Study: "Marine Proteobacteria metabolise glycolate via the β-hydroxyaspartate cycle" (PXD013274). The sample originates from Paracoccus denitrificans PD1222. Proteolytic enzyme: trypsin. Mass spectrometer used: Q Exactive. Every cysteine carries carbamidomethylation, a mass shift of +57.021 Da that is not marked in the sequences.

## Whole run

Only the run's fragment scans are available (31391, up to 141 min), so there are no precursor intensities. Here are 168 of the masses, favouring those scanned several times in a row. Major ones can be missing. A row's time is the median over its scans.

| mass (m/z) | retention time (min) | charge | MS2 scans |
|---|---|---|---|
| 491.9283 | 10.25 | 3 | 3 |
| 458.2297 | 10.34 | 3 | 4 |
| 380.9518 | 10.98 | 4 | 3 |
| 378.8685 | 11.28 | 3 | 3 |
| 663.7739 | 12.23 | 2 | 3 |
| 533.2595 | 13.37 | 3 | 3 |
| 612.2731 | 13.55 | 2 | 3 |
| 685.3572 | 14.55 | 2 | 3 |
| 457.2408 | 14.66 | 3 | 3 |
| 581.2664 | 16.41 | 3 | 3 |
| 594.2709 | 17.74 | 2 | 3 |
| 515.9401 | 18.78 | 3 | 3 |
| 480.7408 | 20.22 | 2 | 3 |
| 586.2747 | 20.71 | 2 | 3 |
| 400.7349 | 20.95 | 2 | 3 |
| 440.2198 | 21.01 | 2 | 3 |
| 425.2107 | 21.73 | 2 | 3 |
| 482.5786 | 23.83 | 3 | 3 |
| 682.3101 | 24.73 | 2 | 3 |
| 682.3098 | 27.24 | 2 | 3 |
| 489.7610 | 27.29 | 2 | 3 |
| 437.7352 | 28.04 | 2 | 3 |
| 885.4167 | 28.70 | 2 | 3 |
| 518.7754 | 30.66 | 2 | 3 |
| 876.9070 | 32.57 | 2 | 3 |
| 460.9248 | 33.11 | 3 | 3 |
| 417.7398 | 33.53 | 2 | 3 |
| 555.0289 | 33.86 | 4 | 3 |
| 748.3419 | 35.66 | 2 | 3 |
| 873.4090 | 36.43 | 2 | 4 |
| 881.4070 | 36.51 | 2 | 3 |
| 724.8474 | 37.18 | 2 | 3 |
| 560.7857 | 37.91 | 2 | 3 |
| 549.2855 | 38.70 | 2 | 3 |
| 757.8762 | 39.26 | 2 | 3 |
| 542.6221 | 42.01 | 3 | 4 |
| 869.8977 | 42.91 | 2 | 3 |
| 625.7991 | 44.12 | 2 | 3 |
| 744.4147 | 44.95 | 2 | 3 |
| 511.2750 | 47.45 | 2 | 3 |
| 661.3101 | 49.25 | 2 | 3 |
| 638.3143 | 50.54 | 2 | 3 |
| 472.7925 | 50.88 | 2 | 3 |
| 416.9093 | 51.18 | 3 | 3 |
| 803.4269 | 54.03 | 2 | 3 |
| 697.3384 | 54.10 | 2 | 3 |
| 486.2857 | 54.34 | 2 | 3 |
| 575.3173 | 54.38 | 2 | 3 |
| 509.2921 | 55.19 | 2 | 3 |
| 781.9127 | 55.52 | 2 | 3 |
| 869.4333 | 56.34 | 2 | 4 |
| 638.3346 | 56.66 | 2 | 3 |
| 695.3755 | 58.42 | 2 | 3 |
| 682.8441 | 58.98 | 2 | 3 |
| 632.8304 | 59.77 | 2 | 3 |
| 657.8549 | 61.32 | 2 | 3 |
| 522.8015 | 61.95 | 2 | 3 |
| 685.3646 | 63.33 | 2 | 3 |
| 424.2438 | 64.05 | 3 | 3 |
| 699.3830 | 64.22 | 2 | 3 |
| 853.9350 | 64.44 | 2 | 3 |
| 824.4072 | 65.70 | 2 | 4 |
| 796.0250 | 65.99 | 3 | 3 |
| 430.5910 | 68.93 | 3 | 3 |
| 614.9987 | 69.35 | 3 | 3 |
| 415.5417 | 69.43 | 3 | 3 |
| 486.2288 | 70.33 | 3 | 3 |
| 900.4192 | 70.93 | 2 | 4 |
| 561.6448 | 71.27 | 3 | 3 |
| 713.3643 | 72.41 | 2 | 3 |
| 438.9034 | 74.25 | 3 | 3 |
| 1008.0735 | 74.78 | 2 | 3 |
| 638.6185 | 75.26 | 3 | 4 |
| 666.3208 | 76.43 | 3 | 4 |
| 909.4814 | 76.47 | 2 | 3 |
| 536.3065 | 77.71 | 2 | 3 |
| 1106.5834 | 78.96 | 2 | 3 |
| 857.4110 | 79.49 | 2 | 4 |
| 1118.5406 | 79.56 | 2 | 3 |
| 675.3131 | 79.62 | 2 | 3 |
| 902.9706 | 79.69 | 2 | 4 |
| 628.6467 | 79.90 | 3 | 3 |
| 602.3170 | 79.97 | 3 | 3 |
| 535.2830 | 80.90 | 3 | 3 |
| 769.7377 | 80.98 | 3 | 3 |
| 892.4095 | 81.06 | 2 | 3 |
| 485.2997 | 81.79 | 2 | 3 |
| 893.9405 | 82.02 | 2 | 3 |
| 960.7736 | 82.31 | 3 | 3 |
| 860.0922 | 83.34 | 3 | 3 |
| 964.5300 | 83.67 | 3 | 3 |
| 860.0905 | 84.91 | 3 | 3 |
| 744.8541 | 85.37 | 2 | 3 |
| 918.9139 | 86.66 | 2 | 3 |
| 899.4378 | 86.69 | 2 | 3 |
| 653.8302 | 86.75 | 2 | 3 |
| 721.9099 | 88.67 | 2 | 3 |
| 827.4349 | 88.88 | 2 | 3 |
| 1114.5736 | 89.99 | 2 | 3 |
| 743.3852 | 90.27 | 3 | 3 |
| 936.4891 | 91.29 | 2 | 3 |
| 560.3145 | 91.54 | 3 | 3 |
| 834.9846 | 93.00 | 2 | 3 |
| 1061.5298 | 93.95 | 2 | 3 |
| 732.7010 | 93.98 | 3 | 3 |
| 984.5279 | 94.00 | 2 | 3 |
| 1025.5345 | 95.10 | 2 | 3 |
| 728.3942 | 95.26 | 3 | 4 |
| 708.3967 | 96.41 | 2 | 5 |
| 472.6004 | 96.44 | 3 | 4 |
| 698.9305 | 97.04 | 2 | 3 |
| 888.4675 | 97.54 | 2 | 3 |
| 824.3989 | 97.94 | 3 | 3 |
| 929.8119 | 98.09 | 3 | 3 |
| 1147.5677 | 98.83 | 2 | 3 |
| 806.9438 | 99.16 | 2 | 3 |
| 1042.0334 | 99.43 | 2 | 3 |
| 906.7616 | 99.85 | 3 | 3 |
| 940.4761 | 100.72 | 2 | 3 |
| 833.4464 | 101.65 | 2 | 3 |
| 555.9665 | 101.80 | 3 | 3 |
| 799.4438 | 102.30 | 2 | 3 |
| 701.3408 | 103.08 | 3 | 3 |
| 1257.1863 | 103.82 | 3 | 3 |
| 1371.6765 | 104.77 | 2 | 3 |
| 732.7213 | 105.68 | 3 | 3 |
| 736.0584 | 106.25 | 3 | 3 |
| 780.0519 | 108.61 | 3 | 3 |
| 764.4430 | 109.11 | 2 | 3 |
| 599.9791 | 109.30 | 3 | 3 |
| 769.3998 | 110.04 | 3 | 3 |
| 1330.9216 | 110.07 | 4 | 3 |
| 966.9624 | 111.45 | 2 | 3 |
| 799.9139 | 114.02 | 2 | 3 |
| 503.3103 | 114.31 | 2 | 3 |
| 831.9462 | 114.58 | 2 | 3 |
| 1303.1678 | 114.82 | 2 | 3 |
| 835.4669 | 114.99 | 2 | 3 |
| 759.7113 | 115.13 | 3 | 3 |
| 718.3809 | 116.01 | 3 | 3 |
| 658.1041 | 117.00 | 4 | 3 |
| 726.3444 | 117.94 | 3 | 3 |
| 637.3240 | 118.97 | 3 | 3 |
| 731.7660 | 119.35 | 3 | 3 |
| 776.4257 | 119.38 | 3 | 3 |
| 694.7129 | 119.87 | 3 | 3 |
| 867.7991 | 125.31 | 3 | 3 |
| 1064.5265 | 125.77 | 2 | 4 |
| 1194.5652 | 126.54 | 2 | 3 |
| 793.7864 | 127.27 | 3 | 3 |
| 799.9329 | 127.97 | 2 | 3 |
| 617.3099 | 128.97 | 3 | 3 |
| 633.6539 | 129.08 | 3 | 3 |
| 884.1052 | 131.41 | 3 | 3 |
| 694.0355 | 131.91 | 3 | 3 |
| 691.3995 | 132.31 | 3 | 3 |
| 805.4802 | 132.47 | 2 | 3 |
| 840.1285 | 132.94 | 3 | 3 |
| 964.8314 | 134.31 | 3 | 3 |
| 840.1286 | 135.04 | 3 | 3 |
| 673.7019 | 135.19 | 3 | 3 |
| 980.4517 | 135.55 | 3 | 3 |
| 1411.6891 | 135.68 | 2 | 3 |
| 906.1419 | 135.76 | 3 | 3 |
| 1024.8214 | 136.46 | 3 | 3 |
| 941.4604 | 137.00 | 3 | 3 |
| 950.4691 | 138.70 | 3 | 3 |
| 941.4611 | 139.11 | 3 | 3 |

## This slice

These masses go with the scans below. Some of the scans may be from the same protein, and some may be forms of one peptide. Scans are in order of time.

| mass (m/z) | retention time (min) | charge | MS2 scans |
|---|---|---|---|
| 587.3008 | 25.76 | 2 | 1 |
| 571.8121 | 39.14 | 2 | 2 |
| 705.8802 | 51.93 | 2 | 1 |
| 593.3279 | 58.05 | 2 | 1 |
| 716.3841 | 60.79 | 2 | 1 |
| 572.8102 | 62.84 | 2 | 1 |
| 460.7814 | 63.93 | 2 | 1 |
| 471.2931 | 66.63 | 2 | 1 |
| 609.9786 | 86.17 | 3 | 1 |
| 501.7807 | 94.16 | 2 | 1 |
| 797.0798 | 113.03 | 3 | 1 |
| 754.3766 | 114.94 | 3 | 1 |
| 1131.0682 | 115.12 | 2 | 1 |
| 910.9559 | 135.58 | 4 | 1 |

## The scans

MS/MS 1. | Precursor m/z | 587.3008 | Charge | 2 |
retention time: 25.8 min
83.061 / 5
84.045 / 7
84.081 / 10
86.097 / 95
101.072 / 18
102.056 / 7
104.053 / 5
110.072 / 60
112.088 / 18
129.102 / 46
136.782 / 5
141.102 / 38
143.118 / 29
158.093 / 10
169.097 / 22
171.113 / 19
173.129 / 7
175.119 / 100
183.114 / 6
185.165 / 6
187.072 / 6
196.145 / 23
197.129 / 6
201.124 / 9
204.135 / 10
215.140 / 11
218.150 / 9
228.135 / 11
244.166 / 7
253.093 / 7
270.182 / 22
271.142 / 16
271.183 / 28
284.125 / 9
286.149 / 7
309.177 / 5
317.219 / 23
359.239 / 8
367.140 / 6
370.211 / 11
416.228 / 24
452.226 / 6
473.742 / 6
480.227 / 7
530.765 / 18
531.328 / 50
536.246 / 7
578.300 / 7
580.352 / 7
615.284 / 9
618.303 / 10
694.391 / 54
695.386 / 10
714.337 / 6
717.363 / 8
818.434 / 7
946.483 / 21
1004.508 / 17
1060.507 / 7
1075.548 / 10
Top hit: LNDHYATALR (very likely)
Explained peaks: [(86.097, "immonium L/I"), (110.072, "immonium H"), (112.088, "immonium R-17"), (158.093, "y1-17"), (175.119, "y1"), (228.135, "b2"), (253.093, "DH internal"), (359.239, "y3"), (367.140, "NDH internal"), (416.228, "y7(2+)"), (452.226, "a4"), (473.742, "y8(2+)"), (480.227, "b4"), (530.765, "y9(2+)"), (531.328, "y5"), (578.300, "parent-18(2+)"), (694.391, "y6"), (946.483, "y8"), (1060.507, "y9")]

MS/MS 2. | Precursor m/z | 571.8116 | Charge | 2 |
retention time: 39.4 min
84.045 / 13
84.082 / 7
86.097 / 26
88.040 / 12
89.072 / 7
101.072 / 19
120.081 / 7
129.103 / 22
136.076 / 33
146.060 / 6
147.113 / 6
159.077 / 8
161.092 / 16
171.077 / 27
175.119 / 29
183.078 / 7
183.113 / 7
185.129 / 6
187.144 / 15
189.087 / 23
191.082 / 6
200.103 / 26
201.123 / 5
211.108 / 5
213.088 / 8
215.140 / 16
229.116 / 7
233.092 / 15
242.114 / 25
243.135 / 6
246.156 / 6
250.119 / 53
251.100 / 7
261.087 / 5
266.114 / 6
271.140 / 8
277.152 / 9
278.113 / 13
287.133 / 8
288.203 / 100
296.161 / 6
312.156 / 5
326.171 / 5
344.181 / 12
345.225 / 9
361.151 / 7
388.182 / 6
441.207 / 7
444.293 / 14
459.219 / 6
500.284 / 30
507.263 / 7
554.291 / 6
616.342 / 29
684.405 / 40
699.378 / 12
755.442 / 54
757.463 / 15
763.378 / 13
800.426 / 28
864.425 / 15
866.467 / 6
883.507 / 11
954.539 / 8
Top hit: TSAQALAPDIR (near certain)
Explained peaks: [(84.045, "immonium Q-17"), (86.097, "immonium L/I"), (88.040, "immonium D"), (101.072, "immonium Q"), (159.077, "SA internal"), (161.092, "a2"), (171.077, "b2-18"), (175.119, "y1"), (185.129, "AL internal"), (189.087, "b2"), (200.103, "AQ internal"), (201.123, "DI-28 internal"), (213.088, "PD internal"), (229.116, "DI internal"), (242.114, "b3-18"), (271.140, "AQA internal"), (287.133, "SAQ internal"), (288.203, "y2"), (326.171, "PDI internal"), (388.182, "b4"), (441.207, "b5-18"), (459.219, "b5"), (500.284, "y4"), (554.291, "b6-18"), (684.405, "y6"), (755.442, "y7"), (866.467, "y8-17"), (883.507, "y8"), (954.539, "y9")]

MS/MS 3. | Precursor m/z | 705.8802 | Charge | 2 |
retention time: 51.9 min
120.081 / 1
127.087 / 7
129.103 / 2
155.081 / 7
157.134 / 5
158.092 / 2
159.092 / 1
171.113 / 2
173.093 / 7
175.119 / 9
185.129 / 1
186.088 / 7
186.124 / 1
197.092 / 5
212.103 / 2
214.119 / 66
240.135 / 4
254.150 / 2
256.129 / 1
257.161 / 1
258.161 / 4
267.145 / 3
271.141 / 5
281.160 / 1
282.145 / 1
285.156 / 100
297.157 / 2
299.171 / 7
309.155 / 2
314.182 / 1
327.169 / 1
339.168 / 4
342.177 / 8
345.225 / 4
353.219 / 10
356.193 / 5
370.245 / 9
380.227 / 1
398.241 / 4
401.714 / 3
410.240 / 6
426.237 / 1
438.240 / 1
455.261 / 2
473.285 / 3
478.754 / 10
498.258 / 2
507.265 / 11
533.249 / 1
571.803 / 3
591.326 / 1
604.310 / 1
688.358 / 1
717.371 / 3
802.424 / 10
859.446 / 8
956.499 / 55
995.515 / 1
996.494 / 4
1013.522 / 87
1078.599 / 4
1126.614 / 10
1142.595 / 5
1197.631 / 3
Top hit: VNAIGPGPTMQGIR (near certain)
Explained peaks: [(127.087, "GP-28 internal"), (155.081, "GP internal"), (157.134, "AI-28 internal"), (158.092, "y1-17"), (171.113, "IG internal"), (175.119, "y1"), (185.129, "AI internal"), (186.088, "NA internal"), (186.124, "a2"), (197.092, "b2-17"), (212.103, "GPG internal"), (214.119, "b2"), (256.129, "GPT internal"), (257.161, "a3"), (267.145, "b3-18"), (285.156, "b3"), (299.171, "NAI internal"), (309.155, "GPGP internal"), (345.225, "y3"), (356.193, "NAIG internal"), (370.245, "a4"), (380.227, "b4-18"), (398.241, "b4"), (401.714, "y7(2+)"), (455.261, "b5"), (473.285, "y4"), (478.754, "y9(2+)"), (498.258, "y10-18(2+)"), (507.265, "y10(2+)"), (591.326, "b7-18"), (802.424, "y7"), (859.446, "y8"), (956.499, "y9"), (995.515, "y10-18"), (996.494, "y10-17"), (1013.522, "y10"), (1126.614, "y11"), (1197.631, "y12")]

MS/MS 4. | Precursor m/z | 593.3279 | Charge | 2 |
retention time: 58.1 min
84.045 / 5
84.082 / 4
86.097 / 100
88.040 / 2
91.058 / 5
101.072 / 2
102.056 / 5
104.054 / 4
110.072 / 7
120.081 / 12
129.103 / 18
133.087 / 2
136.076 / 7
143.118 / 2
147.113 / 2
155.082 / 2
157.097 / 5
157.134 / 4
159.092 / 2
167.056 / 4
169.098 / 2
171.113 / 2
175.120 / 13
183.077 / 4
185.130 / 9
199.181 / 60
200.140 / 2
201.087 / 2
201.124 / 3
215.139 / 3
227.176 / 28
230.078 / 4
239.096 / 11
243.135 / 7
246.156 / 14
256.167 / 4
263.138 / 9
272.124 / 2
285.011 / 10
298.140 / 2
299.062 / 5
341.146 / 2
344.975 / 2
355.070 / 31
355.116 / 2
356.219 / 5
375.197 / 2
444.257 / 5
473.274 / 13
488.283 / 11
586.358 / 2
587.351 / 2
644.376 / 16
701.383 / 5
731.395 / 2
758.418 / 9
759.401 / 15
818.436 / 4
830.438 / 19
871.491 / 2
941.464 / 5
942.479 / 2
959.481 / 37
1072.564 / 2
Top hit: LLEADGVLEAR (near certain)
Explained peaks: [(84.045, "immonium E-18"), (86.097, "immonium L/I"), (88.040, "immonium D"), (102.056, "immonium E"), (129.103, "GV-28 internal"), (157.097, "GV internal"), (175.120, "y1"), (183.077, "EA-18 internal"), (199.181, "a2"), (201.087, "EA internal"), (215.139, "LE-28 internal"), (227.176, "b2"), (243.135, "LE internal"), (246.156, "y2"), (272.124, "DGV internal"), (356.219, "b3"), (375.197, "y3"), (488.283, "y4"), (587.351, "y5"), (644.376, "y6"), (759.401, "y7"), (830.438, "y8"), (941.464, "y9-18"), (959.481, "y9"), (1072.564, "y10")]

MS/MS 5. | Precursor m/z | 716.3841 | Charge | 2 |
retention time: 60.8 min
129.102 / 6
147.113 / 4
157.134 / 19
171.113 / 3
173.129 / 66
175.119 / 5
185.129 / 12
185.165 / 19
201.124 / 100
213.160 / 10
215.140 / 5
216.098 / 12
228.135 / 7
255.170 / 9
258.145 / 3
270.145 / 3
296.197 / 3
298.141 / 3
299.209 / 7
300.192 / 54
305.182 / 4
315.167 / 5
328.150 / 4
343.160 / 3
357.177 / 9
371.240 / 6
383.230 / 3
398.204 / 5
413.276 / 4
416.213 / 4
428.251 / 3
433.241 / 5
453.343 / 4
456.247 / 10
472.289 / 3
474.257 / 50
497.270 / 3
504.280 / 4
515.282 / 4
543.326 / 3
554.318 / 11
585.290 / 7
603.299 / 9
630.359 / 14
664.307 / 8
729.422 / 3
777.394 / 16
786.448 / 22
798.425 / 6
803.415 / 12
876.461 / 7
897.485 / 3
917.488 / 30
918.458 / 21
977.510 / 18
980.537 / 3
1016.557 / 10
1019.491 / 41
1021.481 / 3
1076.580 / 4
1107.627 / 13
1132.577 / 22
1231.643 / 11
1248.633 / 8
Top hit: SLSQVMGVSATPVR (near certain)
Explained peaks: [(173.129, "a2"), (175.119, "y1"), (201.124, "b2"), (258.145, "VSA internal"), (270.145, "b3-18"), (315.167, "SQV internal"), (371.240, "y3"), (398.204, "b4-18"), (416.213, "b4"), (428.251, "LSQV internal"), (472.289, "y4"), (497.270, "b5-18"), (515.282, "b5"), (543.326, "y5"), (630.359, "y6"), (729.422, "y7"), (786.448, "y8"), (917.488, "y9"), (1016.557, "y10"), (1231.643, "y12")]
Likely also present: ALGDVTVLCAGASAK (2+), giving y1 147.113, b2 185.129, y3 305.182, b4 357.177, y5 433.241, b5 456.247, y6 504.280, y7 664.307, y8 777.394, y9 876.461, y10 977.510, y11 1076.580, y13 1248.633

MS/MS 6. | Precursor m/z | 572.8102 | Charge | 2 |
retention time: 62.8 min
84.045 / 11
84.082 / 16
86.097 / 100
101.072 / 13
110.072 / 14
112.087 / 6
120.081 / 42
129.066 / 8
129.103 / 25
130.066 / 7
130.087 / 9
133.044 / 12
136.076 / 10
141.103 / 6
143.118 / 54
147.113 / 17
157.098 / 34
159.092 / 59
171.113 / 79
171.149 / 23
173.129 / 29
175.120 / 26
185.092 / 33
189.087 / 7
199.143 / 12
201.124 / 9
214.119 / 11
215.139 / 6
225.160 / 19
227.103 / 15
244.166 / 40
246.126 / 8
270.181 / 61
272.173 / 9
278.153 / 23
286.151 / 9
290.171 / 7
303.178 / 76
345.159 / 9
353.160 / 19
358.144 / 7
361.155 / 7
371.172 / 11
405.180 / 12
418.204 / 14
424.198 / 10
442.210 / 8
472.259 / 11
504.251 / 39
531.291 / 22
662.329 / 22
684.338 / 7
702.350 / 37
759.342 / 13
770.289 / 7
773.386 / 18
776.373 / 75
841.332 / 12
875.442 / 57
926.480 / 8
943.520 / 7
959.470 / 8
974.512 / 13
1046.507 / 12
Top hit: GLVVNMIDQR (near certain)
Explained peaks: [(84.045, "immonium Q-17"), (86.097, "immonium L/I"), (101.072, "immonium Q"), (112.087, "immonium R-17"), (143.118, "a2"), (171.113, "b2"), (171.149, "VV-28 internal"), (175.120, "y1"), (199.143, "VV internal"), (214.119, "VN internal"), (270.181, "b3"), (286.151, "y2-17"), (303.178, "y2"), (345.159, "VNM internal"), (418.204, "y3"), (531.291, "y4"), (662.329, "y5"), (759.342, "y6-17"), (776.373, "y6"), (875.442, "y7"), (974.512, "y8")]

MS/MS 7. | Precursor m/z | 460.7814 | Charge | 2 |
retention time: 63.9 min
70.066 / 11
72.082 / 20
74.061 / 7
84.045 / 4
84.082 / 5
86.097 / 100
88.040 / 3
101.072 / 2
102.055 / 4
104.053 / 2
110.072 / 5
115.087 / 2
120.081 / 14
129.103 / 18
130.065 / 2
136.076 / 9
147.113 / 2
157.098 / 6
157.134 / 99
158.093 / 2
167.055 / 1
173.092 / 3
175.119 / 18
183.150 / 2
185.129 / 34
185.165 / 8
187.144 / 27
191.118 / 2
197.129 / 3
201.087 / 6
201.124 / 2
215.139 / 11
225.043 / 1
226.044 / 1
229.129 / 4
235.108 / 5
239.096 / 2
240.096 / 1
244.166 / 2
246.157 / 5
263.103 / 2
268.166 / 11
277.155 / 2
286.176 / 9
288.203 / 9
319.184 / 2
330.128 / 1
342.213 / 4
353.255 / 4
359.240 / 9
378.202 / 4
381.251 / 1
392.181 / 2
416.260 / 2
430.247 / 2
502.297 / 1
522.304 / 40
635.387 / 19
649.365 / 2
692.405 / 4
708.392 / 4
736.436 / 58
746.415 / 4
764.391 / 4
Top hit: AITLYLAR (near certain)
Explained peaks: [(74.061, "immonium T"), (86.097, "immonium L/I"), (136.076, "immonium Y"), (157.134, "a2"), (158.093, "y1-17"), (175.119, "y1"), (185.129, "b2"), (187.144, "IT-28 internal"), (197.129, "IT-18 internal"), (215.139, "IT internal"), (229.129, "y2-17"), (246.157, "y2"), (268.166, "b3-18"), (277.155, "LY internal"), (286.176, "b3"), (342.213, "y3-17"), (359.240, "y3"), (378.202, "TLY internal"), (381.251, "b4-18"), (416.260, "y7-18(2+)"), (522.304, "y4"), (635.387, "y5"), (736.436, "y6")]

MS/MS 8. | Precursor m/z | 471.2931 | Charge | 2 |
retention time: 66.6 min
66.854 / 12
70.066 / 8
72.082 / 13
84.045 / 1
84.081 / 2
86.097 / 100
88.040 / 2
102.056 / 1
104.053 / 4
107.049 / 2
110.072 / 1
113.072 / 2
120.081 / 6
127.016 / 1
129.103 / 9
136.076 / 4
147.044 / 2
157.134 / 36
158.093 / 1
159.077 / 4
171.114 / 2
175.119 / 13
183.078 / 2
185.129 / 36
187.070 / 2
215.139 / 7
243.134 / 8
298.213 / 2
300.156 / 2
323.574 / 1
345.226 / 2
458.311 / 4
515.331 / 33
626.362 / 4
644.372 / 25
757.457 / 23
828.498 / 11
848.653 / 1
Top hit: LALEGLAVR (near certain)
Explained peaks: [(72.082, "immonium V"), (84.045, "immonium E-18"), (86.097, "immonium L/I"), (102.056, "immonium E"), (157.134, "a2"), (158.093, "y1-17"), (159.077, "EG-28 internal"), (171.114, "GL internal"), (175.119, "y1"), (185.129, "b2"), (187.070, "EG internal"), (215.139, "LE-28 internal"), (243.134, "LE internal"), (298.213, "b3"), (300.156, "LEG internal"), (345.226, "y3"), (458.311, "y4"), (515.331, "y5"), (626.362, "y6-18"), (644.372, "y6"), (757.457, "y7"), (828.498, "y8")]

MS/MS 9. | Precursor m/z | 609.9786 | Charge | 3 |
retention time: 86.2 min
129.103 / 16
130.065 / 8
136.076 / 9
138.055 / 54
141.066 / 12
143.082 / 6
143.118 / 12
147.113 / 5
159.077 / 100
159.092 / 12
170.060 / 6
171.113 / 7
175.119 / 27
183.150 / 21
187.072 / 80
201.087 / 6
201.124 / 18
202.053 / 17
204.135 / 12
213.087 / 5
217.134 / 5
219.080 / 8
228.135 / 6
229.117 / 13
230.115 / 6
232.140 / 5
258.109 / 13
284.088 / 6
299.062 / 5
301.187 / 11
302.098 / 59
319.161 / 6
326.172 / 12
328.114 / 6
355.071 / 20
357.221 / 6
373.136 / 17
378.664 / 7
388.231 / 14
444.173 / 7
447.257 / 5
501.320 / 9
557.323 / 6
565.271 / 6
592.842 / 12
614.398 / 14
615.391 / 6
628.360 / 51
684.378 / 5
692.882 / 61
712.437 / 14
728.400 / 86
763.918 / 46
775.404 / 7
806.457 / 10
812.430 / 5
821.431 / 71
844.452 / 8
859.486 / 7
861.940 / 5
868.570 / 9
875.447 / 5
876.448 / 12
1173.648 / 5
Top hit: DADAAEAALRDDLIAAAR (near certain)
Explained peaks: [(143.082, "AA internal"), (159.077, "a2"), (175.119, "y1"), (187.072, "b2"), (201.087, "AE internal"), (201.124, "DL-28 internal"), (229.117, "DL internal"), (258.109, "ADA internal"), (284.088, "b3-18"), (302.098, "b3"), (373.136, "b4"), (388.231, "y4"), (444.173, "b5"), (501.320, "y5"), (557.323, "y10(2+)"), (592.842, "y11(2+)"), (614.398, "y6"), (628.360, "y12(2+)"), (692.882, "y13(2+)"), (728.400, "y14(2+)"), (763.918, "y15(2+)"), (812.430, "y16-18(2+)"), (821.431, "y16(2+)"), (844.452, "y8")]

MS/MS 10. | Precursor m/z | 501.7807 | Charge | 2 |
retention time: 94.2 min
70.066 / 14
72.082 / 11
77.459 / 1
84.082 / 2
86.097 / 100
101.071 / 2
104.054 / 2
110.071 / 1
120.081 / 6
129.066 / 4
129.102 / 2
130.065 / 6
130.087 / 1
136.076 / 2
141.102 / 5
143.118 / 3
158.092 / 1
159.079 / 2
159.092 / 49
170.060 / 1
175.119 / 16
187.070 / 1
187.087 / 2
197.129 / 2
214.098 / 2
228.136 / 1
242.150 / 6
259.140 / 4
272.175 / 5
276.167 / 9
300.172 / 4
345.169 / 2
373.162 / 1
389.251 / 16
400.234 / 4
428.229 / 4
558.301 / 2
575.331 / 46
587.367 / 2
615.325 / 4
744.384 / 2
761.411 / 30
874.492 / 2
Top hit: AGLWWLTR (near certain)
Explained peaks: [(86.097, "immonium L/I"), (101.071, "a2"), (129.066, "b2"), (158.092, "y1-17"), (159.092, "immonium W"), (175.119, "y1"), (242.150, "b3"), (259.140, "y2-17"), (272.175, "LW-28 internal"), (276.167, "y2"), (300.172, "LW internal"), (389.251, "y3"), (400.234, "a4"), (428.229, "b4"), (558.301, "y4-17"), (575.331, "y4"), (744.384, "y5-17"), (761.411, "y5"), (874.492, "y6")]

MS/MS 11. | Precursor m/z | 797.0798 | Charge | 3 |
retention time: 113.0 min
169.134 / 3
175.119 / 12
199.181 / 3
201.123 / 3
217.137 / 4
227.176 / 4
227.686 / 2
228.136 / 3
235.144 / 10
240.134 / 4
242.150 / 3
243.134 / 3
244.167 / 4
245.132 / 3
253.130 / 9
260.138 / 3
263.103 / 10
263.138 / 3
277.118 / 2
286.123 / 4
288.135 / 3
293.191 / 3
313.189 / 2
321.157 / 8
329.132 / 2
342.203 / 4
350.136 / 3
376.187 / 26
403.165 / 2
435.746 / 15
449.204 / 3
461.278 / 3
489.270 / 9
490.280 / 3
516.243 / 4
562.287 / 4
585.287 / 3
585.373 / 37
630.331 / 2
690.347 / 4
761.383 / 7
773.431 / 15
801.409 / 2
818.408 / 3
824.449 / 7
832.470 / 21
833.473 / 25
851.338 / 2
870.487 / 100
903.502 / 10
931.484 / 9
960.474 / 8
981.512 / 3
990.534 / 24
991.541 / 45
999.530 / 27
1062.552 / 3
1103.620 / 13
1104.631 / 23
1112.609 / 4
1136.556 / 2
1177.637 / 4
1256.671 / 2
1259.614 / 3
Top hit: VYDALQAGLMAGSIEPGMPLTVR (near certain)
Explained peaks: [(175.119, "y1"), (201.123, "SI internal"), (235.144, "a2"), (242.150, "LQ internal"), (243.134, "IE internal"), (245.132, "b2-18"), (263.138, "b2"), (286.123, "PGM internal"), (293.191, "y5(2+)"), (313.189, "ALQ internal"), (350.136, "YDA internal"), (435.746, "y8(2+)"), (449.204, "b4"), (562.287, "b5"), (585.373, "y5"), (690.347, "b6"), (761.383, "b7"), (773.431, "y7"), (818.408, "b8"), (870.487, "y8"), (931.484, "b9"), (981.512, "y9-18"), (999.530, "y9"), (1112.609, "y10"), (1256.671, "y12"), (1259.614, "b13-18")]
Likely also present: FDLLISAPSQVFVR (2+), giving b2 263.103, b3 376.187, b4 489.270, y7 832.470, y8 903.502, y9 990.534, y10 1103.620

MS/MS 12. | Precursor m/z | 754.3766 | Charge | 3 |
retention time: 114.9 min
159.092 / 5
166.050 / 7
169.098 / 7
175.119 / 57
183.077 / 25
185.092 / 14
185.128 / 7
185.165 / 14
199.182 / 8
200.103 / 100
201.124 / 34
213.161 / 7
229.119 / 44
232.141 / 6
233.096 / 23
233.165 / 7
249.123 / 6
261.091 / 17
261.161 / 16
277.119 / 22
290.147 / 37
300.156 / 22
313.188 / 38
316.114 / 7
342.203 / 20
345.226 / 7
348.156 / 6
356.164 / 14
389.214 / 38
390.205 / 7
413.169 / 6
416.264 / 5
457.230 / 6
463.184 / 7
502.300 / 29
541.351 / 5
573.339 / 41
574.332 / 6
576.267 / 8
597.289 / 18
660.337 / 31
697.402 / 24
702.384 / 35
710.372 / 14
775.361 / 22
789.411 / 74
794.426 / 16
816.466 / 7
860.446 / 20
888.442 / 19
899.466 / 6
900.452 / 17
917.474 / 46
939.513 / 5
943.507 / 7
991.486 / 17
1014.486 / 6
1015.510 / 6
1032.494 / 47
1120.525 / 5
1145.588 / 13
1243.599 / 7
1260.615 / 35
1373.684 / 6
Top hit: AQIFEADLLDLDQSEALVDR (very likely)
Explained peaks: [(175.119, "y1"), (183.077, "b2-17"), (185.128, "AL internal"), (185.165, "LV-28 internal"), (200.103, "b2"), (201.124, "DL-28 internal"), (213.161, "LV internal"), (229.119, "DL internal"), (233.165, "IF-28 internal"), (249.123, "FE-28 internal"), (261.161, "IF internal"), (277.119, "FE internal"), (290.147, "y2"), (300.156, "ADL internal"), (313.188, "b3"), (316.114, "EAD internal"), (342.203, "DLL internal"), (348.156, "FEA internal"), (389.214, "y3"), (390.205, "IFE internal"), (457.230, "DLLD internal"), (463.184, "FEAD internal"), (502.300, "y4"), (573.339, "y5"), (660.337, "b6"), (702.384, "y6"), (775.361, "b7"), (789.411, "y7"), (888.442, "b8"), (899.466, "y8-18"), (900.452, "y8-17"), (917.474, "y8"), (1014.486, "y9-18"), (1032.494, "y9"), (1145.588, "y10"), (1243.599, "y11-17"), (1260.615, "y11"), (1373.684, "y12")]

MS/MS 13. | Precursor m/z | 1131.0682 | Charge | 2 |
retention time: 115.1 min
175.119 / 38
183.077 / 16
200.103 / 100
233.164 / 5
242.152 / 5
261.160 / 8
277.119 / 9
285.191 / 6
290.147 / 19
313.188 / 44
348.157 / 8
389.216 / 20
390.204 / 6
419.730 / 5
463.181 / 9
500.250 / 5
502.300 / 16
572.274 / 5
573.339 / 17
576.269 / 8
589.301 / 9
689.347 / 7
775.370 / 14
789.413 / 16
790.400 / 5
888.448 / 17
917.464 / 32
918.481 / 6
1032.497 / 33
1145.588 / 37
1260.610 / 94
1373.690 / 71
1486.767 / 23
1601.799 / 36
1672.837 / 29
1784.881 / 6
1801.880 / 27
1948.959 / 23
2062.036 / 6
Same neutral mass as scan 12, at another charge and at about the same time. Recurring here: that scan's y4, y5, y7, y8, y9, y10, y11 and y12.
Top hit: AQIFEADLLDLDQSEALVDR (near certain)
Explained peaks: [(175.119, "y1"), (183.077, "b2-17"), (200.103, "b2"), (233.164, "IF-28 internal"), (242.152, "QI internal"), (261.160, "IF internal"), (277.119, "FE internal"), (285.191, "a3"), (290.147, "y2"), (313.188, "b3"), (348.157, "FEA internal"), (389.216, "y3"), (390.204, "IFE internal"), (463.181, "FEAD internal"), (502.300, "y4"), (572.274, "b5-17"), (573.339, "y5"), (589.301, "b5"), (775.370, "b7"), (789.413, "y7"), (888.448, "b8"), (917.464, "y8"), (1032.497, "y9"), (1145.588, "y10"), (1260.610, "y11"), (1373.690, "y12"), (1486.767, "y13"), (1601.799, "y14"), (1672.837, "y15"), (1784.881, "y16-17"), (1801.880, "y16"), (1948.959, "y17"), (2062.036, "y18")]

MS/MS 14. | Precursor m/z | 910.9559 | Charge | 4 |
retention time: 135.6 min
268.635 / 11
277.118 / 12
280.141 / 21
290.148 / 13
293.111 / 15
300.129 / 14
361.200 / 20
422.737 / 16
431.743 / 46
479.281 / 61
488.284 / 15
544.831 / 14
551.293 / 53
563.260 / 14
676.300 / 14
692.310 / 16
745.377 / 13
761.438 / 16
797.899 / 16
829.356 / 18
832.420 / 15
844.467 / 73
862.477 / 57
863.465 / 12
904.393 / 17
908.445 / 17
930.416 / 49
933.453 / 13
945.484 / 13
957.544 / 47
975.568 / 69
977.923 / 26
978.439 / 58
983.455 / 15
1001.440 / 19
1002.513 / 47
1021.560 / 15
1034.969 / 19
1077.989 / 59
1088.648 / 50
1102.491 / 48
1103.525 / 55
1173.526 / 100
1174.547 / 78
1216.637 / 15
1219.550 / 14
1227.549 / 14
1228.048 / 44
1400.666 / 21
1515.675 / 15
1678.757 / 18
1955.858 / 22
Top hit: AHATLGPLTLLVNNASIFEYDNIATATHESWDR (near certain)
Explained peaks: [(277.118, "FE internal"), (280.141, "b3"), (290.148, "y2"), (293.111, "EY internal"), (300.129, "NNA internal"), (422.737, "b9-18(2+)"), (431.743, "b9(2+)"), (479.281, "b10-18(2+)"), (488.284, "b10(2+)"), (544.831, "b11(2+)"), (551.293, "b6"), (563.260, "y4"), (692.310, "y5"), (761.438, "b8"), (829.356, "y6"), (844.467, "b9-18"), (862.477, "b9"), (904.393, "y15(2+)"), (930.416, "y7"), (957.544, "b10-18"), (975.568, "b10"), (977.923, "y16(2+)"), (1001.440, "y8"), (1077.989, "y18(2+)"), (1088.648, "b11"), (1102.491, "y9"), (1173.526, "y10"), (1227.549, "y21(2+)"), (1400.666, "y12"), (1515.675, "y13"), (1678.757, "y14")]

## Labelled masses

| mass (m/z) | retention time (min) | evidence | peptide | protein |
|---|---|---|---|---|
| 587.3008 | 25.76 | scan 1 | LNDHYATALR | Transcriptional regulator, GntR family (A1AZ88) |
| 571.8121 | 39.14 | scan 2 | TSAQALAPDIR | Short-chain dehydrogenase/reductase SDR (A1B4F8) |
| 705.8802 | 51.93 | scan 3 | VNAIGPGPTMQGIR | Short-chain dehydrogenase/reductase SDR (A1B4F8) |
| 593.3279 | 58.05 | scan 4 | LLEADGVLEAR | Transcriptional regulator, GntR family (A1AZ88) |
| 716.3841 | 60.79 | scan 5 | SLSQVMGVSATPVR | Transcriptional regulator, GntR family (A1AZ88) |
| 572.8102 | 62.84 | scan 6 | GLVVNMIDQR | Short-chain dehydrogenase/reductase SDR (A1B4F8) |
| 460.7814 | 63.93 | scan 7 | AITLYLAR | Short-chain dehydrogenase/reductase SDR (A1B4F8) |
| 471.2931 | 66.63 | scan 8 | LALEGLAVR | Transcriptional regulator, GntR family (A1AZ88) |
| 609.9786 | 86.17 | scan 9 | DADAAEAALRDDLIAAAR | Transcriptional regulator, GntR family (A1AZ88) |
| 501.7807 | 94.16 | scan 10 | AGLWWLTR | Short-chain dehydrogenase/reductase SDR (A1B4F8) |
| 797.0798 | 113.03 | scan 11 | VYDALQAGLMAGSIEPGMPLTVR | Transcriptional regulator, GntR family (A1AZ88) |
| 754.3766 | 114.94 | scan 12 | AQIFEADLLDLDQSEALVDR | Short-chain dehydrogenase/reductase SDR (A1B4F8) |
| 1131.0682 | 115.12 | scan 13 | AQIFEADLLDLDQSEALVDR | Short-chain dehydrogenase/reductase SDR (A1B4F8) |
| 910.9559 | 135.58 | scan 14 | AHATLGPLTLLVNNASIFEYDNIATATHESWDR | Short-chain dehydrogenase/reductase SDR (A1B4F8) |

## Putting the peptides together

- Scans 1, 4, 5, 8, 9 and 11: 6 peptides of Transcriptional regulator, GntR family (Pden_0470, A1AZ88). These scans cover residues 41-77, 82-92, 115-123, 140-149 and 221-238 of its 262 residues.
- Scans 2, 3, 6, 7, 10, 12, 13 and 14: 7 peptides of Short-chain dehydrogenase/reductase SDR (Pden_2311, A1B4F8). These scans cover residues 15-22, 52-104, 138-147 and 163-195 of its 256 residues.